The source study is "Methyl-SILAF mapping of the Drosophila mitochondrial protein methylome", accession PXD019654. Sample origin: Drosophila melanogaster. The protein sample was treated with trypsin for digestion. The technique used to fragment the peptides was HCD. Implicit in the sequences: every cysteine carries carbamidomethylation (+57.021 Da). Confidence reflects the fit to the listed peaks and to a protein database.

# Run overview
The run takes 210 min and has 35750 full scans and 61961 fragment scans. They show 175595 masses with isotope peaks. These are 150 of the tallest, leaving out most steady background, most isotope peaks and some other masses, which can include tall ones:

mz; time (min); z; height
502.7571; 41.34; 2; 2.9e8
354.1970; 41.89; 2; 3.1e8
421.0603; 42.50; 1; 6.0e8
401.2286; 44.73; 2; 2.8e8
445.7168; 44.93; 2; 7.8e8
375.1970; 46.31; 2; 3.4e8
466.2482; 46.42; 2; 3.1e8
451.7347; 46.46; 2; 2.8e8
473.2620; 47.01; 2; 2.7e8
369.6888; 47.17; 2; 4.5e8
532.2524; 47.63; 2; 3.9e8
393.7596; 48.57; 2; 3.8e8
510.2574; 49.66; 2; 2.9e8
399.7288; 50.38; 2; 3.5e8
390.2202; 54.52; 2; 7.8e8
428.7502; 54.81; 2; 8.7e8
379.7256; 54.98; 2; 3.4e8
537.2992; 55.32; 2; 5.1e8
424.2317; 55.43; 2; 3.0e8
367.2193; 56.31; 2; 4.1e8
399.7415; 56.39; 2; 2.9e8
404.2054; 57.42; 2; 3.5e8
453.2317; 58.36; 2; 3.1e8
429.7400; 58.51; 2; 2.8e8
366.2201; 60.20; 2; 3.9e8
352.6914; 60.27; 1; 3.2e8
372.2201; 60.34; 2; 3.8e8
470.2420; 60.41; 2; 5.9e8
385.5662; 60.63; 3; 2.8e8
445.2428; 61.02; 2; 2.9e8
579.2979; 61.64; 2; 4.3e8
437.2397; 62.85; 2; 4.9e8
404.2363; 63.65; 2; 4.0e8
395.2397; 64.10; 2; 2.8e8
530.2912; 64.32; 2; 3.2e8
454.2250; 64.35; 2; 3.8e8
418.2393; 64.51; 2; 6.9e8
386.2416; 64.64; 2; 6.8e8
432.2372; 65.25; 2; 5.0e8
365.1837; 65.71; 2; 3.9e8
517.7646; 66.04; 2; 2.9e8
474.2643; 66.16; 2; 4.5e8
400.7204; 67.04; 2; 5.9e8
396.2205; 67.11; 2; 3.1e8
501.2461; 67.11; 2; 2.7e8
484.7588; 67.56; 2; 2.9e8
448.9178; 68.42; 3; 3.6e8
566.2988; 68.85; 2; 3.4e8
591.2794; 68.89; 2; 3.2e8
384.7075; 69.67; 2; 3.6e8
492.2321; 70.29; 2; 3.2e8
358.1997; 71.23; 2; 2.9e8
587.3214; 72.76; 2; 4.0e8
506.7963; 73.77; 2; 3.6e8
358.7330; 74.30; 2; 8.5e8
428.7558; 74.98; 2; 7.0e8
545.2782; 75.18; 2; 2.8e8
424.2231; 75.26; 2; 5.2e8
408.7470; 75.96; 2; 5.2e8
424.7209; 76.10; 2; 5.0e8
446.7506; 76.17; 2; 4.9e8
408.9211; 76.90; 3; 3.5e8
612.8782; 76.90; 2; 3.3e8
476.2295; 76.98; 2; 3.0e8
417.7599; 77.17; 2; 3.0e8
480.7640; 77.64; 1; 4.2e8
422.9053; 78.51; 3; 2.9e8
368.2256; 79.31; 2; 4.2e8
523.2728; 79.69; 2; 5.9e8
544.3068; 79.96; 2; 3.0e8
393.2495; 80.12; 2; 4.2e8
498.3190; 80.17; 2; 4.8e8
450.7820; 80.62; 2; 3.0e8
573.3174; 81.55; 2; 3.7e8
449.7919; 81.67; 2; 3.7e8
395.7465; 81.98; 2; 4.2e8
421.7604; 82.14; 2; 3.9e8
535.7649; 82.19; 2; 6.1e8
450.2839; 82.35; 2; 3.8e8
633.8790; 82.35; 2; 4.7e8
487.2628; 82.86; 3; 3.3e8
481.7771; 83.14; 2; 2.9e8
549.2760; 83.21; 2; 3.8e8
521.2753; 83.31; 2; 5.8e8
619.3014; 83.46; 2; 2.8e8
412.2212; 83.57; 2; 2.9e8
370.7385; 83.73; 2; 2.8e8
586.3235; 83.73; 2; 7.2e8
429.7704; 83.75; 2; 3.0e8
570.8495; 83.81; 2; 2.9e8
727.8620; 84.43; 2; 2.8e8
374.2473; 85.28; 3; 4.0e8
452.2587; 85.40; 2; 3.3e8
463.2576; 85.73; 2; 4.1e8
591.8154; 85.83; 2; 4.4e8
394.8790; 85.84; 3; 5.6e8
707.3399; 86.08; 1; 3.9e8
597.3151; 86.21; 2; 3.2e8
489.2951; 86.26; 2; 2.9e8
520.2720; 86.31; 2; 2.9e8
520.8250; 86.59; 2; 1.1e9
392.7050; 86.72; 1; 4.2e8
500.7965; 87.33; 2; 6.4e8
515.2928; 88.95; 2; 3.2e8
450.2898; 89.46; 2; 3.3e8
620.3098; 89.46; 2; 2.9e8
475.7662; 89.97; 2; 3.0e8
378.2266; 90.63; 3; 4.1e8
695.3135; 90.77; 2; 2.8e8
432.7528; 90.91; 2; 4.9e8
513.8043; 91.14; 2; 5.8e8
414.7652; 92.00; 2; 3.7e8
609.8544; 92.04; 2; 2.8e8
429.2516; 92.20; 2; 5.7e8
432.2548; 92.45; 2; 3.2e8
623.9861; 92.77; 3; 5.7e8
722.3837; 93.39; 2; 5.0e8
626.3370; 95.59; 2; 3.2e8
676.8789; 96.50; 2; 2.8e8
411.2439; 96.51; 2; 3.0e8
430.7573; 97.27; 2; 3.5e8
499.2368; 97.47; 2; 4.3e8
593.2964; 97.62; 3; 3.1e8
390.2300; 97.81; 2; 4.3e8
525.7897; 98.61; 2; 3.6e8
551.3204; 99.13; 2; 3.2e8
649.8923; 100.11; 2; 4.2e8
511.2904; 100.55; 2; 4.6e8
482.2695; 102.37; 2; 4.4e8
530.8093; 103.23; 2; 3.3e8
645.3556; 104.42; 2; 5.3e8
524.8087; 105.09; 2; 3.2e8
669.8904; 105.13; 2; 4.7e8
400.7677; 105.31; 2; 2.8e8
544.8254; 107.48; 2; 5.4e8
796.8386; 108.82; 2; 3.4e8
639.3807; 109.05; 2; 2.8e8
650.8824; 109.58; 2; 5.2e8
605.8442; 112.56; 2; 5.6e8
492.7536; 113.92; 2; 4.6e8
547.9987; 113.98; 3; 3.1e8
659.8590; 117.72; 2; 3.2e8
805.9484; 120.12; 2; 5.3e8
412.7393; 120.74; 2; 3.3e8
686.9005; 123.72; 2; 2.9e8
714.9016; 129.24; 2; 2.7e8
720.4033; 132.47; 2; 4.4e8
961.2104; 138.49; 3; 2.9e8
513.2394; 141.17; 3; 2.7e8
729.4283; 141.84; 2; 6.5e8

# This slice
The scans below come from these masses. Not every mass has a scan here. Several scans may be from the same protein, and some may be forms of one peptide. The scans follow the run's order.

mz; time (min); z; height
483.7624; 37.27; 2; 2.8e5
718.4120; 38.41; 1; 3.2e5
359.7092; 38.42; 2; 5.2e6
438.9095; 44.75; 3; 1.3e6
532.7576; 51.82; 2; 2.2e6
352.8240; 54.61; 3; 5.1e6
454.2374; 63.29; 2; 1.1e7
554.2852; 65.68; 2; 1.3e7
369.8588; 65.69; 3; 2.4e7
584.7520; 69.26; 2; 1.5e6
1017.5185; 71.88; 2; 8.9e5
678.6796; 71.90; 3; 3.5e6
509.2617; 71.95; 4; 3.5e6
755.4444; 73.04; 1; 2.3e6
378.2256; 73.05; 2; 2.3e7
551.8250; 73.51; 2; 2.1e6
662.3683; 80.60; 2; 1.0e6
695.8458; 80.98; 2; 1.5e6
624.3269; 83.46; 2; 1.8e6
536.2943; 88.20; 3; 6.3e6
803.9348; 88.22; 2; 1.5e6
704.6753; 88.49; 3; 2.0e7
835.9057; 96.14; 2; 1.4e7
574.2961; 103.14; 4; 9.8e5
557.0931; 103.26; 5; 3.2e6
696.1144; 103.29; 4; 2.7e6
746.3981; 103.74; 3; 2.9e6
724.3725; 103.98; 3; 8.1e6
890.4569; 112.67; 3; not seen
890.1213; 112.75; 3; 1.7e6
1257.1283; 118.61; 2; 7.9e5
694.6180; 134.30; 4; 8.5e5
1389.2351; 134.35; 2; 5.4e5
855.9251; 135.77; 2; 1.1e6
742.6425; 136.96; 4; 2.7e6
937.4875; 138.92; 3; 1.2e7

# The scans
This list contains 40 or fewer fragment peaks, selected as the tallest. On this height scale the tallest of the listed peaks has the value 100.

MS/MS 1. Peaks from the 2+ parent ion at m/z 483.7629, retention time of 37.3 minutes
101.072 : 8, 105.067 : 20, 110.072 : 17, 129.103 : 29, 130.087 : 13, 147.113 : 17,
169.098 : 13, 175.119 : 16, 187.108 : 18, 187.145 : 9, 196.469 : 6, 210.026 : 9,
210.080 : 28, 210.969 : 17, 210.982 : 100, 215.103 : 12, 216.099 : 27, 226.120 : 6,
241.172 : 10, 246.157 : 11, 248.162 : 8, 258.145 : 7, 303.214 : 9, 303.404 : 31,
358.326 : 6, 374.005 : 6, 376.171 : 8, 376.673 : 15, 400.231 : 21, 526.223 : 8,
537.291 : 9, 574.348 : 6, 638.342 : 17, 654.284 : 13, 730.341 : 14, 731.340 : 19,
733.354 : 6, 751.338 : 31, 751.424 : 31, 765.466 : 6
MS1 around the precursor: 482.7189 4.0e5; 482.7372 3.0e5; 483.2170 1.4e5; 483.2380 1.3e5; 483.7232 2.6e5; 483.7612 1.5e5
Matched peaks: 101.072 is Q immonium; 110.072 is H immonium; 175.119 is y1; 216.099 is b2; 400.231 is y3; 537.291 is y4; 638.342 is y5; 751.424 is y6
Assignment: SQLTHPQR 99%
From: Succinate dehydrogenase assembly factor 3, mitochondrial (Sdhaf3, Q8SZ16)

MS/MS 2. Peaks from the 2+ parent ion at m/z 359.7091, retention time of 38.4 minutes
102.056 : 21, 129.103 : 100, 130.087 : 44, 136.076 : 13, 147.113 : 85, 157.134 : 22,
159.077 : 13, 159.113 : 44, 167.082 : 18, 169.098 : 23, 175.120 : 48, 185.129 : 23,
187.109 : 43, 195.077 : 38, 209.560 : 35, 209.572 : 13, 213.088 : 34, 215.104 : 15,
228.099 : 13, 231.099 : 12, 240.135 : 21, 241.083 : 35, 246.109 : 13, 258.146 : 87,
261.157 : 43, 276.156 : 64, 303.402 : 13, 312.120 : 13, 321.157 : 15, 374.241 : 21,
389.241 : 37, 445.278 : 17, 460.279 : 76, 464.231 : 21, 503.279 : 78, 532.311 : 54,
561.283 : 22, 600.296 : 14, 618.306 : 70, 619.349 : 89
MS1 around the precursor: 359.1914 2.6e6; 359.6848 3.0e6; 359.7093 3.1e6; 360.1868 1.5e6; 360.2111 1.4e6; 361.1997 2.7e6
Matched peaks: 129.103 is y1-H2O; 130.087 is y1-NH3; 147.113 is y1; 159.113 is a2; 169.098 is b2-H2O; 187.109 is b2; 228.099 is SSA-H2O internal; 246.109 is SSA internal; 258.146 is y5-NH3^2; 261.157 is y2; 374.241 is y3; 445.278 is y4; 532.311 is y5; 619.349 is y6
Assignment: VSSALNK 99%
From: RE40518p (TwdlM, Q9VBE2)

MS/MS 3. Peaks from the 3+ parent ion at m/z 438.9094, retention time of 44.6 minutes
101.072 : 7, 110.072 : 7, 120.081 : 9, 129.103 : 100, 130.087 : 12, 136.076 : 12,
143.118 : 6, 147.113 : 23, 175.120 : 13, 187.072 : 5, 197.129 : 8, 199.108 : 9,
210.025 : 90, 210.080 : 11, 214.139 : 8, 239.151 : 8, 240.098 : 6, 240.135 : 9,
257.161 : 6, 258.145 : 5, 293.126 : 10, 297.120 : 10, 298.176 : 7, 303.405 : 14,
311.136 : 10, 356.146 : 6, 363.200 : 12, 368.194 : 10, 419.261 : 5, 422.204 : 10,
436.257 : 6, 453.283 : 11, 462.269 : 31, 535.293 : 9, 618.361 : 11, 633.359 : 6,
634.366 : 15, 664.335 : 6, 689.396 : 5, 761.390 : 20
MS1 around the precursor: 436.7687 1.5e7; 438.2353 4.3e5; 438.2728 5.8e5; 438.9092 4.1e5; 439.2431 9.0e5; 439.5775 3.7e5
Matched peaks: 101.072 is Q immonium; 129.103 is y1-H2O; 130.087 is y1-NH3; 147.113 is y1; 239.151 is b2-H2O; 240.135 is b2-NH3; 257.161 is b2; 298.176 is PVT internal; 356.146 is PEE internal; 436.257 is b4-NH3; 453.283 is b4; 535.293 is y4; 664.335 is y5; 761.390 is y6
Assignment: KQPVTPEEMKK 99%
From: Cytochrome c oxidase assembly protein COX16 homolog, mitochondrial (Q29QH7)
Likely also present: EGAGVVTSR (2+, m/z 438.23): 175.120 is y1; 187.072 is b2; 363.200 is y3; 462.269 is y4; 618.361 is y6; 689.396 is y7

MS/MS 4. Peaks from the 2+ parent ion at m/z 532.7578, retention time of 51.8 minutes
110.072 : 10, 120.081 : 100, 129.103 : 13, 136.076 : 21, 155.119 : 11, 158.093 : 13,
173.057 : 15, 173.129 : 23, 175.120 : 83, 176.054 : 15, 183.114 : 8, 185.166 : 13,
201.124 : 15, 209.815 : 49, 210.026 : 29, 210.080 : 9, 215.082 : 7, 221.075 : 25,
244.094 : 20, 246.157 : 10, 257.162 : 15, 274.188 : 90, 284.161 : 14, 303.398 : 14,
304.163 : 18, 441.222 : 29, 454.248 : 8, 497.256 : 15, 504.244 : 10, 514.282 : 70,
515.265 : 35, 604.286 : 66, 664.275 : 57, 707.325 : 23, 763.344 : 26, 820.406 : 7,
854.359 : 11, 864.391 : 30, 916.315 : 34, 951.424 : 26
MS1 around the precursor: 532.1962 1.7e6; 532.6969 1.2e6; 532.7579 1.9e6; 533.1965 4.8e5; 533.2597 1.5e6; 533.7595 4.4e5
Matched peaks: 158.093 is y1-NH3; 173.129 is a2; 175.120 is y1; 183.114 is b2-H2O; 201.124 is b2; 246.157 is y2; 284.161 is b3-H2O; 504.244 is y4; 664.275 is y5; 763.344 is y6; 864.391 is y7; 951.424 is y8
Assignment: LSTVCEEAR 99%
From: Lipoyl synthase, mitochondrial (Las, Q7JQW6)

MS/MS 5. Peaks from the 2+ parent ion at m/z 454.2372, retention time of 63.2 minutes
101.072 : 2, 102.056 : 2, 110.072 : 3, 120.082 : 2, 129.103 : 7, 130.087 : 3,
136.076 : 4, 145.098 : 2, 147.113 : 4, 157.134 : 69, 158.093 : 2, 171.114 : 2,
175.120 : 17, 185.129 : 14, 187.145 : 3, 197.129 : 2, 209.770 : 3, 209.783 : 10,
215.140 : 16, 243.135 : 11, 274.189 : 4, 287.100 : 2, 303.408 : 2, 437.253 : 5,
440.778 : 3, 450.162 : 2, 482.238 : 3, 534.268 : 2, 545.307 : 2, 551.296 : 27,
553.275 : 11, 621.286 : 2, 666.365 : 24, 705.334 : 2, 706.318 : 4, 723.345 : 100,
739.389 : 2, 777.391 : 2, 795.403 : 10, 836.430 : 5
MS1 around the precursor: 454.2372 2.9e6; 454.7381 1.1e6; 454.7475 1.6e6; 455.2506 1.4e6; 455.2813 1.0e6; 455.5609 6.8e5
Matched peaks: 136.076 is Y immonium; 157.134 is a2; 158.093 is y1-NH3; 171.114 is LG internal; 175.120 is y1; 185.129 is b2; 274.189 is y2; 287.100 is GDN internal; 437.253 is y3; 450.162 is GDNY internal; 534.268 is y4-NH3; 551.296 is y4; 705.334 is y6-H2O; 706.318 is y6-NH3; 723.345 is y6; 836.430 is y7
Assignment: ALGDNYVR 99%
From: Succinate dehydrogenase assembly factor 3, mitochondrial (Sdhaf3, Q8SZ16)

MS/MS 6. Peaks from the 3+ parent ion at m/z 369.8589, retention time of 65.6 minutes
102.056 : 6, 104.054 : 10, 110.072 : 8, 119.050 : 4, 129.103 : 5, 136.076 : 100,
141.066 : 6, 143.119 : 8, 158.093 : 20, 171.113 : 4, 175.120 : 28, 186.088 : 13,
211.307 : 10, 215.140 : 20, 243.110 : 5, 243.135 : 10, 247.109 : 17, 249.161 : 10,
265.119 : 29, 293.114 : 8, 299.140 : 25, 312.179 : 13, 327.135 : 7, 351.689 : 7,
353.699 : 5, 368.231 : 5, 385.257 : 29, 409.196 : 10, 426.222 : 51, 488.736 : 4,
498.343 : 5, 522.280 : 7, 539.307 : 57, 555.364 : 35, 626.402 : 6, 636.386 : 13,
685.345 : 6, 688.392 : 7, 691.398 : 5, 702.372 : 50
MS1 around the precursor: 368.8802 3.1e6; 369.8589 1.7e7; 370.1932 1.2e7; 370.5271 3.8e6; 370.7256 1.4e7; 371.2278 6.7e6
Matched peaks: 102.056 is E immonium; 110.072 is H immonium; 136.076 is Y immonium; 158.093 is y1-NH3; 175.120 is y1; 215.140 is a2; 243.135 is b2; 265.119 is EY-CO internal; 293.114 is EY internal; 299.140 is YY-CO internal; 312.179 is y2; 327.135 is YY internal; 351.689 is y5^2; 409.196 is y3-NH3; 426.222 is y3; 488.736 is y7-H2O^2; 522.280 is y4-NH3; 539.307 is y4; 685.345 is y5-NH3; 702.372 is y5
Assignment: IEYYINHR 99%
From: Beta-lactamase-like protein 2 homolog (CG12375, Q9VLS9)

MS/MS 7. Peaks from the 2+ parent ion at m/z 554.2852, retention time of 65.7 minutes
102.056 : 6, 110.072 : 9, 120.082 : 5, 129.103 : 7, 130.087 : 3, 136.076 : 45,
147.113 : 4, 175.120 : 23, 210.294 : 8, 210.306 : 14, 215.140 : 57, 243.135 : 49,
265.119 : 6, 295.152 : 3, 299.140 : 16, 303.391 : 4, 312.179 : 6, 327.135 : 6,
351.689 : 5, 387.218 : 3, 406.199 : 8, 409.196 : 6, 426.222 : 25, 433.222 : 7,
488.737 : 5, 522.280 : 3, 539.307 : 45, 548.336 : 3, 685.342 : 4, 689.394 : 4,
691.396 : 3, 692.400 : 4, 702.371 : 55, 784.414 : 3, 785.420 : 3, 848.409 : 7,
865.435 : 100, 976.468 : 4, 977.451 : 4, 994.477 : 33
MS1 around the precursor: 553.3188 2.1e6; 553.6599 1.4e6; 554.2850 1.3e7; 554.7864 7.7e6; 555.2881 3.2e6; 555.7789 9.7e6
Same neutral mass as scan 6, at another charge and at about the same time. Shared peaks include that scan's b2, y1, y2, y3, y4, y5 and y5^2.
Matched peaks: 102.056 is E immonium; 110.072 is H immonium; 136.076 is Y immonium; 175.120 is y1; 215.140 is a2; 243.135 is b2; 295.152 is y2-NH3; 299.140 is YY-CO internal; 312.179 is y2; 327.135 is YY internal; 351.689 is y5^2; 406.199 is b3; 409.196 is y3-NH3; 426.222 is y3; 433.222 is y6^2; 488.737 is y7-H2O^2; 522.280 is y4-NH3; 539.307 is y4; 685.342 is y5-NH3; 702.371 is y5; 848.409 is y6-NH3; 865.435 is y6; 976.468 is y7-H2O; 977.451 is y7-NH3; 994.477 is y7
Assignment: IEYYINHR 99%
From: Beta-lactamase-like protein 2 homolog (CG12375, Q9VLS9)

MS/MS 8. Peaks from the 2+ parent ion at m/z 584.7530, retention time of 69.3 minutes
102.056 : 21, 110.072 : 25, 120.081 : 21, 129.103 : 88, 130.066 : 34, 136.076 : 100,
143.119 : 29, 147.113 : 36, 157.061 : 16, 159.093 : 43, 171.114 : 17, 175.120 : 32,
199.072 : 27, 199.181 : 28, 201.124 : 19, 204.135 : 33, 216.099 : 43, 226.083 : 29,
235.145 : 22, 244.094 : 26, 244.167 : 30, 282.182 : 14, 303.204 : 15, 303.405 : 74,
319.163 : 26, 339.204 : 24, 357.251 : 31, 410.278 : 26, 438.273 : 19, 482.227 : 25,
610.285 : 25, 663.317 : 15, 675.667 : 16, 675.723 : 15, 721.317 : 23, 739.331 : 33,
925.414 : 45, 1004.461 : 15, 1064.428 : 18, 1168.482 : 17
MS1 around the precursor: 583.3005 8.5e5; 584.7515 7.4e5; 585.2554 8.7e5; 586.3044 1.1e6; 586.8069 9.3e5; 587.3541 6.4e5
Matched peaks: 102.056 is E immonium; 129.103 is y1-H2O; 136.076 is Y immonium; 147.113 is y1; 159.093 is W immonium; 204.135 is y2; 216.099 is a2; 226.083 is b2-H2O; 244.094 is b2; 319.163 is y3; 482.227 is y4; 610.285 is y5; 721.317 is y6-H2O; 739.331 is y6; 925.414 is y7
Assignment: NEWEQYDGK 99%
From: Lipoyl synthase, mitochondrial (Las, Q7JQW6)

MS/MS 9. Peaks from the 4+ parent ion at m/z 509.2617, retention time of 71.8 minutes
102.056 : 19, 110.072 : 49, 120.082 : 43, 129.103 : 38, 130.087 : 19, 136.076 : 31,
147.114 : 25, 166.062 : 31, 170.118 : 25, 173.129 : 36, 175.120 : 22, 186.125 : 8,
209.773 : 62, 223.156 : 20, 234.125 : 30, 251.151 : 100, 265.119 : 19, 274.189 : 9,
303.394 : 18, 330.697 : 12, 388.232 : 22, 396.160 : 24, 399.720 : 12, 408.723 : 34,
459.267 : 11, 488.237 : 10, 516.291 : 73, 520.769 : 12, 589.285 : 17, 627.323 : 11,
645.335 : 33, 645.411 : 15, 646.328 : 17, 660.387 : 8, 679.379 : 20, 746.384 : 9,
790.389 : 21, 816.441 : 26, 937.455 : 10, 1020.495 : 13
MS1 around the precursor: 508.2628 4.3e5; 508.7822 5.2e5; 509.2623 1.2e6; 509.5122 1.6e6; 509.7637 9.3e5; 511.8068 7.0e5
Matched peaks: 102.056 is E immonium; 110.072 is H immonium; 120.082 is F immonium; 175.120 is y1; 223.156 is a2; 251.151 is b2; 274.189 is y2; 388.232 is y3; 459.267 is y4; 516.291 is y5; 520.769 is b9^2; 627.323 is y6-H2O; 645.335 is y6; 746.384 is y7
Assignment: LHPLAHNQEFTTEGANVR 99%
From: Beta-lactamase-like protein 2 homolog (CG12375, Q9VLS9)

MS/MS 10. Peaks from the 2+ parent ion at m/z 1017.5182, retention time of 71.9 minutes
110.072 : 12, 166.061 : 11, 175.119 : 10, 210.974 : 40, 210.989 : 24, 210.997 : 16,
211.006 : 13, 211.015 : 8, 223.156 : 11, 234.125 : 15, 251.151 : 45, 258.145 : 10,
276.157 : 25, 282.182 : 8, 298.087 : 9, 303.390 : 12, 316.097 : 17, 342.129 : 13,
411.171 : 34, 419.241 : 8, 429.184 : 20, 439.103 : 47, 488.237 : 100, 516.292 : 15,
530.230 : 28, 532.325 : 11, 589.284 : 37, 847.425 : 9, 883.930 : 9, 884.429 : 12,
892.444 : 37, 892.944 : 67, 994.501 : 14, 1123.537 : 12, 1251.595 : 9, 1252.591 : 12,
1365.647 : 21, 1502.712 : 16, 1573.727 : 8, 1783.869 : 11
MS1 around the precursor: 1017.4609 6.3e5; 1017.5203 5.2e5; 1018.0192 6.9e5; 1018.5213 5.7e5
Same neutral mass as scan 9, at another charge and at about the same time. Recurring here: scan 9's b2, y1 and y5.
Matched peaks: 110.072 is H immonium; 175.119 is y1; 223.156 is a2; 251.151 is b2; 282.182 is PLA internal; 419.241 is HPLA internal; 516.292 is y5; 532.325 is b5; 847.425 is y8; 883.930 is y16-NH3^2; 884.429 is y16-NH3^2 iso1; 892.444 is y16^2; 892.944 is y16^2 iso1; 994.501 is y9; 1123.537 is y10; 1251.595 is y11; 1252.591 is y11 iso1; 1365.647 is y12; 1502.712 is y13; 1573.727 is y14; 1783.869 is y16
Assignment: LHPLAHNQEFTTEGANVR 99%
From: Beta-lactamase-like protein 2 homolog (CG12375, Q9VLS9)

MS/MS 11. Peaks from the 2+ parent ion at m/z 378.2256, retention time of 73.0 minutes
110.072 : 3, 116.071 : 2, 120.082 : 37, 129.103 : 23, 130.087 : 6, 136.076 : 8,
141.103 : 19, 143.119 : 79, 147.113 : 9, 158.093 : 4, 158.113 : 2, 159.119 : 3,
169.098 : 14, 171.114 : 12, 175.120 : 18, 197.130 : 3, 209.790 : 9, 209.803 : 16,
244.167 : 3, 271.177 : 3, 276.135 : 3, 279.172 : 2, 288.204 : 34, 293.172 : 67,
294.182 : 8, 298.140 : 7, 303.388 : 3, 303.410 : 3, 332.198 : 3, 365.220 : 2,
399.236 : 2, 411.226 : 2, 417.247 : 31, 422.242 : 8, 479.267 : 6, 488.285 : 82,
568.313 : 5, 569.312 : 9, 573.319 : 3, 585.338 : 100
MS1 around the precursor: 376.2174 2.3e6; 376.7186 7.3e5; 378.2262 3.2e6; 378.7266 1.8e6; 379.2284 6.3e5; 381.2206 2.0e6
Matched peaks: 141.103 is PA-CO internal; 143.119 is a2; 158.093 is y1-NH3; 169.098 is PA internal; 171.114 is b2; 175.120 is y1; 271.177 is y2-NH3; 288.204 is y2; 293.172 is y5^2; 298.140 is PAE internal; 399.236 is y3-H2O; 411.226 is LPAE internal; 417.247 is y3; 488.285 is y4; 568.313 is y5-NH3; 585.338 is y5
Assignment: GLPAELR 98%
From: Succinate dehydrogenase assembly factor 3, mitochondrial (Sdhaf3, Q8SZ16)

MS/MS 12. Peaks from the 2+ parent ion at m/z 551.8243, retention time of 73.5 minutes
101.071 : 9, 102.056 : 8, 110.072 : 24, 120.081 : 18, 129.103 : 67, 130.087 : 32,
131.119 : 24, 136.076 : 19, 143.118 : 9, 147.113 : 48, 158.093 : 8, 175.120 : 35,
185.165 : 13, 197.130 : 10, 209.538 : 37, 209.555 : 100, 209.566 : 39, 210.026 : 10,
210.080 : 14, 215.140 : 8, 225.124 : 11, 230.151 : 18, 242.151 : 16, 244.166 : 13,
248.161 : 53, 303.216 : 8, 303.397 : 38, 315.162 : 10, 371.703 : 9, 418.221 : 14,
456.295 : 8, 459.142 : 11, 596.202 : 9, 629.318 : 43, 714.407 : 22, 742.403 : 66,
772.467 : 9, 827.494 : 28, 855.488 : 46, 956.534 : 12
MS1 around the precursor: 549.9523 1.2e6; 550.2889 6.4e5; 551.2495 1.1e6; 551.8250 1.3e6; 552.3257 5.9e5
Matched peaks: 120.081 is F immonium; 129.103 is y1-H2O; 130.087 is y1-NH3; 147.113 is y1; 230.151 is y2-H2O; 248.161 is y2; 315.162 is b5^2; 371.703 is b6^2; 418.221 is b3; 629.318 is b5; 714.407 is a6; 742.403 is b6; 827.494 is a7; 855.488 is b7; 956.534 is b8
Assignment: RFNPNLITK 98%
From: Lipoyl synthase, mitochondrial (Las, Q7JQW6)

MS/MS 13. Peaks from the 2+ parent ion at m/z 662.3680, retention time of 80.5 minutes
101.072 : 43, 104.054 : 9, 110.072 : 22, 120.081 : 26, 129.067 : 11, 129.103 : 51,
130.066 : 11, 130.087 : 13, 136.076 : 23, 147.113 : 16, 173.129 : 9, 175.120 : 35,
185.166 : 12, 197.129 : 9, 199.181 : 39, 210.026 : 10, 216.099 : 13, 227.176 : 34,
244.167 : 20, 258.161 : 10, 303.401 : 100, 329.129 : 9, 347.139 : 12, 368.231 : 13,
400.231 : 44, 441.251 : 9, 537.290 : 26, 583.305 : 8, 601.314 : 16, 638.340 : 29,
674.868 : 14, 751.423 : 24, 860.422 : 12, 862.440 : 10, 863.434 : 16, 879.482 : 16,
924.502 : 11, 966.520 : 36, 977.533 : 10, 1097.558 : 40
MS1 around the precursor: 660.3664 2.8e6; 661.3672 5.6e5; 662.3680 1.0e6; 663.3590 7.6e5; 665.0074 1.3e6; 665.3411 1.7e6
Relative to scan 1, this peptide measures about 357.21 Da heavier. Shared peaks include that scan's y1, y3, y4, y5 and y6.
Matched peaks: 101.072 is Q immonium; 104.054 is M immonium; 110.072 is H immonium; 175.120 is y1; 199.181 is a2; 216.099 is SQ internal; 227.176 is b2; 329.129 is MSQ-H2O internal; 347.139 is MSQ internal; 400.231 is y3; 537.290 is y4; 638.340 is y5; 751.423 is y6; 879.482 is y7; 924.502 is b8; 966.520 is y8; 1097.558 is y9
Assignment: ILMSQLTHPQR 99%
From: Succinate dehydrogenase assembly factor 3, mitochondrial (Sdhaf3, Q8SZ16)

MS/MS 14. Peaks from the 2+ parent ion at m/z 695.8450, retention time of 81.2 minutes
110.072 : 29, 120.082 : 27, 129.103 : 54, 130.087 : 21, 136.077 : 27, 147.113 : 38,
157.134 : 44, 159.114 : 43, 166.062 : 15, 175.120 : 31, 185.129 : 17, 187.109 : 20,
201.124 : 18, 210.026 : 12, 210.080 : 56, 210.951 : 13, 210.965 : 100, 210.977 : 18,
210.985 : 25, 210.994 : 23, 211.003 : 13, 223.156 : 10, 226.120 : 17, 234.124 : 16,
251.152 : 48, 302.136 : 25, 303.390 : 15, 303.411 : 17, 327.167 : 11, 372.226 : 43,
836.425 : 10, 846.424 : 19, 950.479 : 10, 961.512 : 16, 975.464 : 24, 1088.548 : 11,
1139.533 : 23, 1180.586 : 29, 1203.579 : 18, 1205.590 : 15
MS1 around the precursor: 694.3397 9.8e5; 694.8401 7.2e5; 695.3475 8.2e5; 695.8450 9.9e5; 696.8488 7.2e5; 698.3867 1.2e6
Matched peaks: 159.114 is a2; 175.120 is y1; 187.109 is b2; 302.136 is b3; 846.424 is y6; 975.464 is y7; 1088.548 is y8; 1203.579 is y9
Assignment: SVDIENWENKR as its M+1 isotope 99%
From: Cytochrome c oxidase assembly protein COX16 homolog, mitochondrial (Q29QH7)

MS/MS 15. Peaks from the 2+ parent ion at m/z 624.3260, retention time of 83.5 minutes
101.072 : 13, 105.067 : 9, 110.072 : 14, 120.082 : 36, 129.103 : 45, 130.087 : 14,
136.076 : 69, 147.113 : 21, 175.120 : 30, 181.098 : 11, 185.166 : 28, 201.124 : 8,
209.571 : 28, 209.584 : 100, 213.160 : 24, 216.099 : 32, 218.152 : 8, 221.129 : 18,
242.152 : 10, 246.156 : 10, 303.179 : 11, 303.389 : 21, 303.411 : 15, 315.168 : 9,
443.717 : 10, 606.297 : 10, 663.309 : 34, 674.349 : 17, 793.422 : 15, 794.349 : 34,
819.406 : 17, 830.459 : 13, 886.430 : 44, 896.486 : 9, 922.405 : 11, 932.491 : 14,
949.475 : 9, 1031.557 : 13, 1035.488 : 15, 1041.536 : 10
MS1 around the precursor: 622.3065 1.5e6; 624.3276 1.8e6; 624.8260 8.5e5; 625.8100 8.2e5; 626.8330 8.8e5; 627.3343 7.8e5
Matched peaks: 101.072 is Q immonium; 175.120 is y1; 185.166 is a2; 213.160 is b2; 303.179 is y3; 663.309 is y7; 794.349 is y8; 922.405 is y9; 1035.488 is y10
Assignment: LVLQMGTSDAGR 99%
From: Dihydrouridine synthase 2, isoform A (Dus2, Q9VY45)

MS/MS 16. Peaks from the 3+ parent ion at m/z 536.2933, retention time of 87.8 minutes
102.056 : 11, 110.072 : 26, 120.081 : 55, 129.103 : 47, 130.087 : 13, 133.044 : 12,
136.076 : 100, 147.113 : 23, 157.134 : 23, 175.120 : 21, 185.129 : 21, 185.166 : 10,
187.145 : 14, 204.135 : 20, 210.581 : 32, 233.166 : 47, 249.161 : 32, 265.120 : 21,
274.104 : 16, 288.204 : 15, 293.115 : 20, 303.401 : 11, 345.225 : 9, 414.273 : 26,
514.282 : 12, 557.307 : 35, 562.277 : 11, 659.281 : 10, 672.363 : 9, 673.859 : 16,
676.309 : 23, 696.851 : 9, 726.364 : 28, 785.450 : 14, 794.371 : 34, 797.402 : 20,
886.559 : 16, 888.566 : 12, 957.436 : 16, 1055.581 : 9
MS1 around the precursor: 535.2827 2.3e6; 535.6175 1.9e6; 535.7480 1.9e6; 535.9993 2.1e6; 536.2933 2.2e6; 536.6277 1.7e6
Matched peaks: 102.056 is E immonium; 110.072 is H immonium; 120.081 is F immonium; 129.103 is y1-H2O; 130.087 is y1-NH3; 147.113 is y1; 204.135 is y2; 233.166 is a2; 414.273 is y4; 562.277 is PGHGNV internal; 672.363 is y6; 673.859 is y13^2; 785.450 is y7; 1055.581 is y10
Assignment: IFPGHGNVIEEPIGK 99%
From: Beta-lactamase-like protein 2 homolog (CG12375, Q9VLS9)

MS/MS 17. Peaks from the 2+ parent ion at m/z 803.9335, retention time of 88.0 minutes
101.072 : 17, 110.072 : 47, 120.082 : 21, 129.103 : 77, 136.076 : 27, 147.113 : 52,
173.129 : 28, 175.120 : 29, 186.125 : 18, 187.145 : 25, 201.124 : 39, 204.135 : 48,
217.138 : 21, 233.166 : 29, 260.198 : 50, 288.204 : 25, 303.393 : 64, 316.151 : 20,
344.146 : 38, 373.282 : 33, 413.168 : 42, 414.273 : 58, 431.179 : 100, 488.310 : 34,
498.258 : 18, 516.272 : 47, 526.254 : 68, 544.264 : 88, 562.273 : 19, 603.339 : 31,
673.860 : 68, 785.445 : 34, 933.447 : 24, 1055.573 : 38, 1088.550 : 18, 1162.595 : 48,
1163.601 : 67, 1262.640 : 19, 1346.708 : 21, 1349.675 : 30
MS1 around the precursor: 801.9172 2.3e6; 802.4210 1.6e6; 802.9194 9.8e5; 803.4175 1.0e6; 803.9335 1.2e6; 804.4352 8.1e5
The same neutral mass as scan 16, in a different charge state and at about the same time. The peaks in common include that scan's y1, y2, y4, y7, y10 and y13^2.
Matched peaks: 110.072 is H immonium; 120.082 is F immonium; 129.103 is y1-H2O; 147.113 is y1; 186.125 is y2-H2O; 204.135 is y2; 233.166 is a2; 414.273 is y4; 562.273 is PGHGNV internal; 673.860 is y13^2; 785.445 is y7; 1055.573 is y10; 1346.708 is y13
Assignment: IFPGHGNVIEEPIGK 90%
From: Beta-lactamase-like protein 2 homolog (CG12375, Q9VLS9)

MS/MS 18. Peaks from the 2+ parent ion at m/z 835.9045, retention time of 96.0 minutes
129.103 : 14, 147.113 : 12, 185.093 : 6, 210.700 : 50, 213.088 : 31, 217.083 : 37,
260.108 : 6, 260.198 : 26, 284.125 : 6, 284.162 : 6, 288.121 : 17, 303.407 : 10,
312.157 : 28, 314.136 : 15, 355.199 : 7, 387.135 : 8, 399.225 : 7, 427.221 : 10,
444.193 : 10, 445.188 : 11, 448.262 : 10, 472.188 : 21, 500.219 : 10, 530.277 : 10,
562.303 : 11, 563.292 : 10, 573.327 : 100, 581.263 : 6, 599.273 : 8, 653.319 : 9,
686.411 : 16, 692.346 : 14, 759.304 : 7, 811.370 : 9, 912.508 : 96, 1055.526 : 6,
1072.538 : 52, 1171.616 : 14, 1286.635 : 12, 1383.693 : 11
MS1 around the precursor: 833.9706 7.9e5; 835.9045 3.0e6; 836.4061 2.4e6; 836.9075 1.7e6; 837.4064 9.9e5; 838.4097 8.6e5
Matched peaks: 129.103 is y1-H2O; 147.113 is y1; 185.093 is PD-CO internal; 213.088 is PD internal; 217.083 is b2; 260.108 is VC internal; 260.198 is y2; 284.125 is DAP internal; 288.121 is b3; 312.157 is PDV internal; 314.136 is PTD internal; 387.135 is CPE internal; 399.225 is y7-H2O^2; 427.221 is IPTD internal; 472.188 is PDVC internal; 500.219 is CPEI internal; 573.327 is y5; 581.263 is b6-H2O; 599.273 is b6; 653.319 is PEIPTD internal; 686.411 is y6; 692.346 is y12^2; 759.304 is b7; 912.508 is y8; 1072.538 is y9; 1171.616 is y10; 1286.635 is y11; 1383.693 is y12
Assignment: TDAPDVCPEIPTDIK 99%
From: Beta-lactamase-like protein 2 homolog (CG12375, Q9VLS9)

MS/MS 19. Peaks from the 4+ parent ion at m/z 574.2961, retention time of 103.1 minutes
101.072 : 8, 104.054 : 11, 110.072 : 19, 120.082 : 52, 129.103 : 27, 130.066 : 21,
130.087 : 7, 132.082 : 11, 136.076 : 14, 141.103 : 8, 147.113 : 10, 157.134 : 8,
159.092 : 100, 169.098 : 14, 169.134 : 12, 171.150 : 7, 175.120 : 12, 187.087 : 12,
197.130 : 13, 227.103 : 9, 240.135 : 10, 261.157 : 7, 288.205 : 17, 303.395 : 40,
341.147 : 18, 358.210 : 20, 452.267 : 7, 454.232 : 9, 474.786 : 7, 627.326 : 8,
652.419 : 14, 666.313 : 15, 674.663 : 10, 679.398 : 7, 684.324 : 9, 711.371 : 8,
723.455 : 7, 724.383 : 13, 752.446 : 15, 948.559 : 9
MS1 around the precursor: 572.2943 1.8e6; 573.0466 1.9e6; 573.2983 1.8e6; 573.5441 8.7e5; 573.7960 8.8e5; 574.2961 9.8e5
Matched peaks: 110.072 is H immonium; 129.103 is y1-H2O; 130.087 is y1-NH3; 136.076 is Y immonium; 147.113 is y1; 159.092 is W immonium; 240.135 is PAA internal; 341.147 is PEN internal; 454.232 is PENL internal; 627.326 is y11^2; 666.313 is b6-H2O; 684.324 is b6; 711.371 is y13^2
Assignment: ETPENLWPAAAYNVNHHLSK as its M+3 isotope 60%; else none of these 40%
From: Beta-lactamase-like protein 2 homolog (CG12375, Q9VLS9), if the peptide is right

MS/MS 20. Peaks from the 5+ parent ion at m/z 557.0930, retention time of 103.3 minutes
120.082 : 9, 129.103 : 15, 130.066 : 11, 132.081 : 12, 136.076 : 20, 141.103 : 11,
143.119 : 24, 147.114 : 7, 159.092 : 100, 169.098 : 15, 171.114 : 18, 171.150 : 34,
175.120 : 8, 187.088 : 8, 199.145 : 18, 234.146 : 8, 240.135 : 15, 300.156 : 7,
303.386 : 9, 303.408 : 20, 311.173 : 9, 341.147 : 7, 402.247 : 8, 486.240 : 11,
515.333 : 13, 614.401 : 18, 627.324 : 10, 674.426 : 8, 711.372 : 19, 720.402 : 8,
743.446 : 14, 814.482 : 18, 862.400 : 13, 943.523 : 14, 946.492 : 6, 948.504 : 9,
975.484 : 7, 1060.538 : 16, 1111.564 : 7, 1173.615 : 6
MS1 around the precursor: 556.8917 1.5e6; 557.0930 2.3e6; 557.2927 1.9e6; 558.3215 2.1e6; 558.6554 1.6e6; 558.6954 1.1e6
Matched peaks: 129.103 is y1-H2O; 136.076 is Y immonium; 141.103 is PA-CO internal; 147.114 is y1; 159.092 is W immonium; 169.098 is PA internal; 171.150 is a2; 199.145 is b2; 234.146 is y2; 240.135 is PAA internal; 311.173 is PAAA internal; 341.147 is PEN internal; 627.324 is y11^2; 711.372 is y13^2; 720.402 is b6; 946.492 is b8; 948.504 is y8; 1060.538 is b9; 1111.564 is y9; 1173.615 is b10
Assignment: VVYKETPENLWPAAAYNVNHHLSK as its M+1 isotope 99%
From: Beta-lactamase-like protein 2 homolog (CG12375, Q9VLS9)

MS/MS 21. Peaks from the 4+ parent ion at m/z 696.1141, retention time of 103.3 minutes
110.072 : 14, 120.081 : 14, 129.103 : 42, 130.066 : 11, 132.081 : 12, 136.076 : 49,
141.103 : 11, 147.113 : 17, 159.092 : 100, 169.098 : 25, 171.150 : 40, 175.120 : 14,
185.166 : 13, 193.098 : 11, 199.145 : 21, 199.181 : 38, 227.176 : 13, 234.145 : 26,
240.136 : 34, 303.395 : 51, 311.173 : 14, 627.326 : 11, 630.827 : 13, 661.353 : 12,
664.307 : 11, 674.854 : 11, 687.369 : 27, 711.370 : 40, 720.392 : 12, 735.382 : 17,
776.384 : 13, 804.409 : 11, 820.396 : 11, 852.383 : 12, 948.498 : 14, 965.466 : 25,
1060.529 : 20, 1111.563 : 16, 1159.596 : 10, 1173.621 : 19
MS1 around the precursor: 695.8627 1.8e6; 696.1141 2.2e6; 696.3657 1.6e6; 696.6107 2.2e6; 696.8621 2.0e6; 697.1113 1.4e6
Matched peaks: 110.072 is H immonium; 129.103 is y1-H2O; 136.076 is Y immonium; 141.103 is PA-CO internal; 147.113 is y1; 159.092 is W immonium; 169.098 is PA internal; 171.150 is a2; 199.145 is b2; 234.145 is y2; 240.136 is PAA internal; 311.173 is y5^2; 627.326 is y11^2; 711.370 is y13^2; 720.392 is b6; 735.382 is y6; 804.409 is y14^2; 948.498 is y8; 965.466 is b17-NH3^2; 1060.529 is b9; 1111.563 is y9; 1173.621 is b10
Assignment: VVYKETPENLWPAAAYNVNHHLSK as its M+1 isotope 99%
From: Beta-lactamase-like protein 2 homolog (CG12375, Q9VLS9)

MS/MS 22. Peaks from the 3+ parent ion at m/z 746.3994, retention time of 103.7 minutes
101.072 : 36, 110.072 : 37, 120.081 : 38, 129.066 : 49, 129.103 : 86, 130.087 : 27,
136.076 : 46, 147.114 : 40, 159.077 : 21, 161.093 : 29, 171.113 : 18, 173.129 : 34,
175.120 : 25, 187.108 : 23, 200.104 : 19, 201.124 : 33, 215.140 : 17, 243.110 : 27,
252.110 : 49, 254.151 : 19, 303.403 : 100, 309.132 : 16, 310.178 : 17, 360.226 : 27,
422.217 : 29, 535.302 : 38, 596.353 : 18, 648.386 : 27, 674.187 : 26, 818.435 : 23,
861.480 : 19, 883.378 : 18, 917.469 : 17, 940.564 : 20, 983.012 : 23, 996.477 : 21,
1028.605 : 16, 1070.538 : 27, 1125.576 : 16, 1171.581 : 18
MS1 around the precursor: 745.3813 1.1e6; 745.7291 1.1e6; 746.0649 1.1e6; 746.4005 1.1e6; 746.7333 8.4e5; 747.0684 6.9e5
Matched peaks: 110.072 is H immonium; 129.103 is y1-H2O; 130.087 is y1-NH3; 147.114 is y1; 159.077 is b2; 254.151 is b3-H2O; 360.226 is y4; 596.353 is y6; 818.435 is y14^2; 983.012 is y17^2; 1171.581 is y10
Assignment: ASIDTILLTHWHHDHVGGVK as its M+1 isotope 90%
From: Beta-lactamase-like protein 2 homolog (CG12375, Q9VLS9)

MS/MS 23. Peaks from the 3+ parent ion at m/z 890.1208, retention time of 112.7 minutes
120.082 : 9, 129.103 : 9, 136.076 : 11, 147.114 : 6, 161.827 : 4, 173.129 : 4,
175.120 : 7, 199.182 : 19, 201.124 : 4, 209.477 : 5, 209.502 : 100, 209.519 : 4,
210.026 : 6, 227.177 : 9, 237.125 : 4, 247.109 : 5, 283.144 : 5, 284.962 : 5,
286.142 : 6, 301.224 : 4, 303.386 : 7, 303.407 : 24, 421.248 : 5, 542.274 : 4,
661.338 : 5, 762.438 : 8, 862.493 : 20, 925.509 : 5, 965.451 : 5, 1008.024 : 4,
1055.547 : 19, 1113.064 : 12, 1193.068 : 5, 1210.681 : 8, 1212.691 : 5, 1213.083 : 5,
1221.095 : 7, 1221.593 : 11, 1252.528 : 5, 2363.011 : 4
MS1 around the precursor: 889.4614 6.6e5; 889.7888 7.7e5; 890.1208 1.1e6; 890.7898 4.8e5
Matched peaks: 136.076 is Y immonium; 175.120 is y1; 199.182 is a2; 227.177 is b2; 1055.547 is y20^2; 1113.064 is y21^2; 1193.068 is y22^2; 1213.083 is y23-NH3^2; 1221.593 is y23^2
Assignment: ILGCN(deam)PSAMTLQGTNTYLLGSGSRR 30%; else ILGCNPSAMTLQGTNTYLLGSGSRR as its M+1 isotope 30%; else none of these 40%
The 1 Da shift has two readings: isotope or deamidation.
From: Beta-lactamase-like protein 2 homolog (CG12375, Q9VLS9), if the peptide is right

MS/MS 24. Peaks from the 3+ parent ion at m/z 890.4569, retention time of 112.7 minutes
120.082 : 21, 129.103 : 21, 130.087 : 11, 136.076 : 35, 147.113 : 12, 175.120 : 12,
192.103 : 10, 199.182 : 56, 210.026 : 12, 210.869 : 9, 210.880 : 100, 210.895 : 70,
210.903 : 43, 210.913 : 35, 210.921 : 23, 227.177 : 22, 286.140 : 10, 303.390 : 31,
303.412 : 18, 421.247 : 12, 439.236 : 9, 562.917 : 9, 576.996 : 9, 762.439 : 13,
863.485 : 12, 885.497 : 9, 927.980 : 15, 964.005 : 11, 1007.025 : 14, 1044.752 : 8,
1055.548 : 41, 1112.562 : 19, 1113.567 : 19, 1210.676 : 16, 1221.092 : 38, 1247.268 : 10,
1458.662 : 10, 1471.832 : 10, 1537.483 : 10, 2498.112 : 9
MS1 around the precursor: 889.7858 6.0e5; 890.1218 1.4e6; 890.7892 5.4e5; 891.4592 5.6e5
Matched peaks: 136.076 is Y immonium; 175.120 is y1; 199.182 is a2; 227.177 is b2; 927.980 is y17^2; 1007.025 is y19^2; 1055.548 is y20^2; 1112.562 is y21^2; 1221.092 is y23^2
Assignment: ILGCNPSAMTLQGTNTYLLGSGSRR as its M+2 isotope 90%
From: Beta-lactamase-like protein 2 homolog (CG12375, Q9VLS9)

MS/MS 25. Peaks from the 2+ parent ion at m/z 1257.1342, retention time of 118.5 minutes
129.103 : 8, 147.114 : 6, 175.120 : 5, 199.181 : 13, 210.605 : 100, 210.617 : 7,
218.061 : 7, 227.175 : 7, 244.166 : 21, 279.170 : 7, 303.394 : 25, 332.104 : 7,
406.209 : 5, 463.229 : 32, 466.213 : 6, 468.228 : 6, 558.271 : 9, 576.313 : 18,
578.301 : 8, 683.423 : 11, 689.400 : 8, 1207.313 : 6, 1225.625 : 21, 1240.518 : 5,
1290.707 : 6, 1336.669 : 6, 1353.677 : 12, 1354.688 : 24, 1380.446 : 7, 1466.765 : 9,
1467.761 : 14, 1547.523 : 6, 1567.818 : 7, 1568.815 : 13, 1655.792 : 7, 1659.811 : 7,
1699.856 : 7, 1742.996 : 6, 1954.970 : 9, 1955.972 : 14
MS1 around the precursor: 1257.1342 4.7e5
Matched peaks: 175.120 is y1; 199.181 is a2; 227.175 is b2; 332.104 is GCN internal; 406.209 is y4; 463.229 is y5; 558.271 is b5; 576.313 is y6; 689.400 is y7; 1225.625 is y12; 1336.669 is y13-NH3; 1353.677 is y13; 1354.688 is y13 iso1; 1466.765 is y14; 1467.761 is y14 iso1; 1567.818 is y15; 1568.815 is y15 iso1; 1659.811 is b16
Assignment: ILGCNPSAMTLQGTNTYLLGSGSR as its M+2 isotope 95%
From: Beta-lactamase-like protein 2 homolog (CG12375, Q9VLS9)

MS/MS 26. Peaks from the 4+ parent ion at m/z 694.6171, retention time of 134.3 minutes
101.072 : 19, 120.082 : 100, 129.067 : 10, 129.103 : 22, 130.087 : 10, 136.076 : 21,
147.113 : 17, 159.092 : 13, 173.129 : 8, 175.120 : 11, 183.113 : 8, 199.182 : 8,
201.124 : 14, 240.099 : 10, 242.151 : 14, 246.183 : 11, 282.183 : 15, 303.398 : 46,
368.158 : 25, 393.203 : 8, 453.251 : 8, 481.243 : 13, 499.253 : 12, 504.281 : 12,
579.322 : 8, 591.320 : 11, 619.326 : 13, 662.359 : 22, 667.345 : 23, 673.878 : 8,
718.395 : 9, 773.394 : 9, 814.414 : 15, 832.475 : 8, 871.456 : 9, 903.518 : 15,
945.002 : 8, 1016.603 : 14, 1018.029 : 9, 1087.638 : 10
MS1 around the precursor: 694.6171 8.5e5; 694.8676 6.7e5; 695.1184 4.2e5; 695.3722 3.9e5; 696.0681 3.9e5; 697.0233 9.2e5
Matched peaks: 101.072 is Q immonium; 120.082 is F immonium; 129.103 is y1-H2O; 130.087 is y1-NH3; 147.113 is y1; 173.129 is y3^2; 240.099 is b2-H2O; 242.151 is QI internal; 246.183 is y2; 368.158 is b3-H2O; 481.243 is b4-H2O; 499.253 is b4; 591.320 is y5; 662.359 is y6; 773.394 is y7-NH3; 1018.029 is y17^2
Assignment: EQQILQFFVQRPNENLQAMDVVK as its M+1 isotope 75%; else EQQILQFFVQRPNEN(deam)LQAMDVVK 5%; else none of these 20%
The 1 Da shift has two readings: isotope or deamidation.
From: Beta-lactamase-like protein 2 homolog (CG12375, Q9VLS9), if the peptide is right

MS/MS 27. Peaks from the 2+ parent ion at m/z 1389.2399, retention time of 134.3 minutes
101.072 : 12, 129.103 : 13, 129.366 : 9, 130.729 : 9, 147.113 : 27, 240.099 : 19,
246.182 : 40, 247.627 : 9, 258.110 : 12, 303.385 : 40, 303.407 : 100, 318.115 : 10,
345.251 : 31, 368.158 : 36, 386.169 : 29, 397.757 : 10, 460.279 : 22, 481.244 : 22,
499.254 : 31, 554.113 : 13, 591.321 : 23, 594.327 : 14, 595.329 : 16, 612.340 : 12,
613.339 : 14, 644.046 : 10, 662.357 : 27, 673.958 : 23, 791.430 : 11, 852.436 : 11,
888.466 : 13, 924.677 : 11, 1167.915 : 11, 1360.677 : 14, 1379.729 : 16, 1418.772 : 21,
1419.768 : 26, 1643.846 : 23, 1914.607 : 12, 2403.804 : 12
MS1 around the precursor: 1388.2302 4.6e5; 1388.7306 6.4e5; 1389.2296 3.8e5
Matched peaks: 101.072 is Q immonium; 129.103 is y1-H2O; 147.113 is y1; 240.099 is b2-H2O; 246.182 is y2; 258.110 is b2; 318.115 is AMD internal; 345.251 is y3; 368.158 is b3-H2O; 386.169 is b3; 460.279 is y4; 481.244 is b4-H2O; 499.254 is b4; 591.321 is y5; 594.327 is b5-H2O; 595.329 is b5-H2O iso1; 612.340 is b5; 613.339 is b5 iso1; 662.357 is y6
Assignment: EQQILQFFVQRPNENLQAMDVVK as its M+3 isotope 75%; else EQQILQ(deam)FFVQRPNENLQAMDVVK as its M+2 isotope 5%; else none of these 20%
The 1 Da shift has two readings: isotope or deamidation.
From: Beta-lactamase-like protein 2 homolog (CG12375, Q9VLS9), if the peptide is right

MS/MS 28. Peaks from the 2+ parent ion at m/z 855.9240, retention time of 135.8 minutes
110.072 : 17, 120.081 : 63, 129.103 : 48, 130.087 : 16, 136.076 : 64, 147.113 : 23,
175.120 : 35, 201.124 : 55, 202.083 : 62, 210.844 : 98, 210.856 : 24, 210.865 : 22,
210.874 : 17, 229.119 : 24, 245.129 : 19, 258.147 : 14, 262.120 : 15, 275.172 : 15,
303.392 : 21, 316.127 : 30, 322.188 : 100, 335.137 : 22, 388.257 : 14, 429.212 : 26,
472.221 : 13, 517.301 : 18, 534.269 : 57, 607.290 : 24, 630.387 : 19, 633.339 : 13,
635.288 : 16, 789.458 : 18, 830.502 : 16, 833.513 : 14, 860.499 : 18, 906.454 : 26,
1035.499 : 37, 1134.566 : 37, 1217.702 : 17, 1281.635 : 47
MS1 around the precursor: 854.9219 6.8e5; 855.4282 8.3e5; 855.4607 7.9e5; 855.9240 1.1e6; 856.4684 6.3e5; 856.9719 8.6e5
Matched peaks: 120.081 is F immonium; 175.120 is y1; 201.124 is VE-CO internal; 202.083 is b2; 229.119 is VE internal; 316.127 is b3; 322.188 is y2; 429.212 is b4; 534.269 is y4; 633.339 is y5; 906.454 is y7; 1035.499 is y8; 1134.566 is y9; 1281.635 is y10
Assignment: NSNIFVECLVPDFR as its M+1 isotope 99%
From: Lipoyl synthase, mitochondrial (Las, Q7JQW6)

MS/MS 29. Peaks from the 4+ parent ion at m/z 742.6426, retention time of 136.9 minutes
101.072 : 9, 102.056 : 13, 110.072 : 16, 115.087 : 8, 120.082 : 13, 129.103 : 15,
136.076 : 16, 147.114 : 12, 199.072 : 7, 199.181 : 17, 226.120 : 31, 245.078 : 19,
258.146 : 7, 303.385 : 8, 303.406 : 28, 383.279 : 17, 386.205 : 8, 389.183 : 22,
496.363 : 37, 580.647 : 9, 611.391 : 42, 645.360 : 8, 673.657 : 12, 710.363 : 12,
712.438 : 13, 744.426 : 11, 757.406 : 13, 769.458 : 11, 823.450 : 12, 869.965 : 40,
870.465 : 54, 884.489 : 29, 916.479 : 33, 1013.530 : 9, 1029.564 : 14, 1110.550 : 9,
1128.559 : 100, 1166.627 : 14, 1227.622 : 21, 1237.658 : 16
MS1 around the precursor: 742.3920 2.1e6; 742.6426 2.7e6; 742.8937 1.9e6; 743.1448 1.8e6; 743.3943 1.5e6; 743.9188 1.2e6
Matched peaks: 101.072 is Q immonium; 102.056 is E immonium; 110.072 is H immonium; 129.103 is y1-H2O; 136.076 is Y immonium; 147.114 is y1; 226.120 is PQ internal; 245.078 is DE internal; 258.146 is y2-H2O; 383.279 is b3; 386.205 is y3-H2O; 389.183 is PQY internal; 496.363 is b4; 611.391 is b5; 645.360 is y5; 710.363 is PQYIAH internal; 712.438 is b6; 744.426 is y6; 757.406 is y13^2; 769.458 is b7; 869.965 is y15^2; 870.465 is y15^2 iso1; 884.489 is b8; 916.479 is y8; 1013.530 is b9; 1029.564 is y9; 1110.550 is b10-H2O; 1128.559 is b10; 1166.627 is y10; 1227.622 is b11; 1237.658 is y11
Assignment: RILIDTGDEDVPQYIAHLGDVLQQEK as its M+2 isotope 99%
From: Beta-lactamase-like protein 2 homolog (CG12375, Q9VLS9)

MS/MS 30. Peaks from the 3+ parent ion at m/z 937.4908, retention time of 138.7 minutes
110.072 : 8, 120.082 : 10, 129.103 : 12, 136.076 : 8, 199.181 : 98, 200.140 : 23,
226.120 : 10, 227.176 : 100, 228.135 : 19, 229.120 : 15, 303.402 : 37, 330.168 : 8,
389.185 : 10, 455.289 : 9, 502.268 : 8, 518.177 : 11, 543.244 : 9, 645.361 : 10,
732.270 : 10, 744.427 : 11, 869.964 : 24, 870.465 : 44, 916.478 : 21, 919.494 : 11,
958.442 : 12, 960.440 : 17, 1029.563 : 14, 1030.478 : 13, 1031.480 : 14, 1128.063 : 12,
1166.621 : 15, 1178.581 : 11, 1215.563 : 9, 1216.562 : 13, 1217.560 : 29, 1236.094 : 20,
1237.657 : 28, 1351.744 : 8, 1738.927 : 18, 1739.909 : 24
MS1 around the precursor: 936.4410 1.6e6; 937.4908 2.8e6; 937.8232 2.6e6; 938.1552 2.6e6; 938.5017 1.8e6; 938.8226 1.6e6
Matched peaks: 110.072 is H immonium; 129.103 is y1-H2O; 136.076 is Y immonium; 199.181 is a2; 226.120 is PQ internal; 227.176 is b2; 229.120 is ID internal; 330.168 is IDT internal; 389.185 is PQY internal; 455.289 is b4; 502.268 is PQYI internal; 645.361 is y5; 744.427 is y6; 869.964 is y15^2; 870.465 is y15^2 iso1; 916.478 is y8; 919.494 is y16^2; 1029.563 is y9; 1166.621 is y10; 1237.657 is y11; 1738.927 is y15
Assignment: ILIDTGDEDVPQYIAHLGDVLQQEK as its M+1 isotope 75%; else ILIDTGDEDVPQ(deam)YIAHLGDVLQQEK 15%
The 1 Da shift has two readings: isotope or deamidation.
From: Beta-lactamase-like protein 2 homolog (CG12375, Q9VLS9)

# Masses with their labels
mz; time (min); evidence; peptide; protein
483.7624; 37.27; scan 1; SQLTHPQR; Sdhaf3
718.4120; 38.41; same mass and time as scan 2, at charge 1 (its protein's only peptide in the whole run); VSSALNK; TwdlM (rests on one peptide)
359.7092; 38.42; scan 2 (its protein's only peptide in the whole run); VSSALNK; TwdlM (rests on one peptide)
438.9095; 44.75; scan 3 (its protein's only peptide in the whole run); KQPVTPEEMKK; Cytochrome c oxidase assembly protein COX16 homolog, mitochondrial (Q29QH7) (rests on one peptide)
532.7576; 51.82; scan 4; LSTVCEEAR; Las
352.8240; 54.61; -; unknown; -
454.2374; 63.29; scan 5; ALGDNYVR; Sdhaf3
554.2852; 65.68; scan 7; IEYYINHR; CG12375
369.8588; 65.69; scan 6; IEYYINHR; CG12375
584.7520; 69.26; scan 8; NEWEQYDGK; Las
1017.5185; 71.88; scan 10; LHPLAHNQEFTTEGANVR; CG12375
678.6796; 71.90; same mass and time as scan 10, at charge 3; LHPLAHNQEFTTEGANVR; CG12375
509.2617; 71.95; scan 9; LHPLAHNQEFTTEGANVR; CG12375
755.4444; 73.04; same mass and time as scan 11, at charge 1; GLPAELR; Sdhaf3
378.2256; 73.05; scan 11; GLPAELR; Sdhaf3
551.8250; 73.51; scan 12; RFNPNLITK; Las
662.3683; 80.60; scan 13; ILMSQLTHPQR; Sdhaf3
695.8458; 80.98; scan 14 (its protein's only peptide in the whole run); SVDIENWENKR as its M+1 isotope; Cytochrome c oxidase assembly protein COX16 homolog, mitochondrial (Q29QH7) (rests on one peptide)
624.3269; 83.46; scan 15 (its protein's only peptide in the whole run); LVLQMGTSDAGR; Dus2 (rests on one peptide)
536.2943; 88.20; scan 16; IFPGHGNVIEEPIGK; CG12375
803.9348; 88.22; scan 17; IFPGHGNVIEEPIGK; CG12375
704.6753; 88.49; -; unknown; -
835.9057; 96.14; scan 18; TDAPDVCPEIPTDIK; CG12375
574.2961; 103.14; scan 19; ETPENLWPAAAYNVNHHLSK as its M+3 isotope (uncertain); CG12375, if the peptide is right
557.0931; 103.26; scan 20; VVYKETPENLWPAAAYNVNHHLSK as its M+1 isotope; CG12375
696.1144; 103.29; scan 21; VVYKETPENLWPAAAYNVNHHLSK as its M+1 isotope; CG12375
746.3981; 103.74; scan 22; ASIDTILLTHWHHDHVGGVK as its M+1 isotope; CG12375
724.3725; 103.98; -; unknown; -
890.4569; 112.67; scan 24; ILGCNPSAMTLQGTNTYLLGSGSRR as its M+2 isotope; CG12375
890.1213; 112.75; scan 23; ILGCN(deam)PSAMTLQGTNTYLLGSGSRR (only a guess); CG12375, if the peptide is right
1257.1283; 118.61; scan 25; ILGCNPSAMTLQGTNTYLLGSGSR as its M+2 isotope; CG12375
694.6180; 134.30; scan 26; EQQILQFFVQRPNENLQAMDVVK as its M+1 isotope (uncertain); CG12375, if the peptide is right
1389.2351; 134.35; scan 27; EQQILQFFVQRPNENLQAMDVVK as its M+3 isotope (uncertain); CG12375, if the peptide is right
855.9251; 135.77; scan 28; NSNIFVECLVPDFR as its M+1 isotope; Las
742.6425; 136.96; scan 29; RILIDTGDEDVPQYIAHLGDVLQQEK as its M+2 isotope; CG12375
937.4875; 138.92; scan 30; ILIDTGDEDVPQYIAHLGDVLQQEK as its M+1 isotope (uncertain); CG12375

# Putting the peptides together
- Scans 1, 5, 11 and 13: 4 peptides of Succinate dehydrogenase assembly factor 3, mitochondrial (Sdhaf3, Q8SZ16). These scans cover residues 4-14 and 28-42 of its 120 residues.
- Scans 3 and 14: 2 peptides of Cytochrome c oxidase assembly protein COX16 homolog, mitochondrial (Q29QH7). These scans cover residues 48-58 and 80-90 of its 107 residues.
- Scans 4, 8, 12 and 28: 4 peptides of Lipoyl synthase, mitochondrial (Las, Q7JQW6). These scans cover residues 52-60, 99-107, 201-214 and 264-272 of its 377 residues.
- Scans 6, 7, 9, 10, 16, 17, 18, 20, 21, 22, 24, 25, 29 and 30: 10 peptides of Beta-lactamase-like protein 2 homolog (CG12375, Q9VLS9). These scans cover residues 17-86, 106-138, 194-216 and 243-266 of its 292 residues. Scans 19, 23, 26 and 27 may belong here too.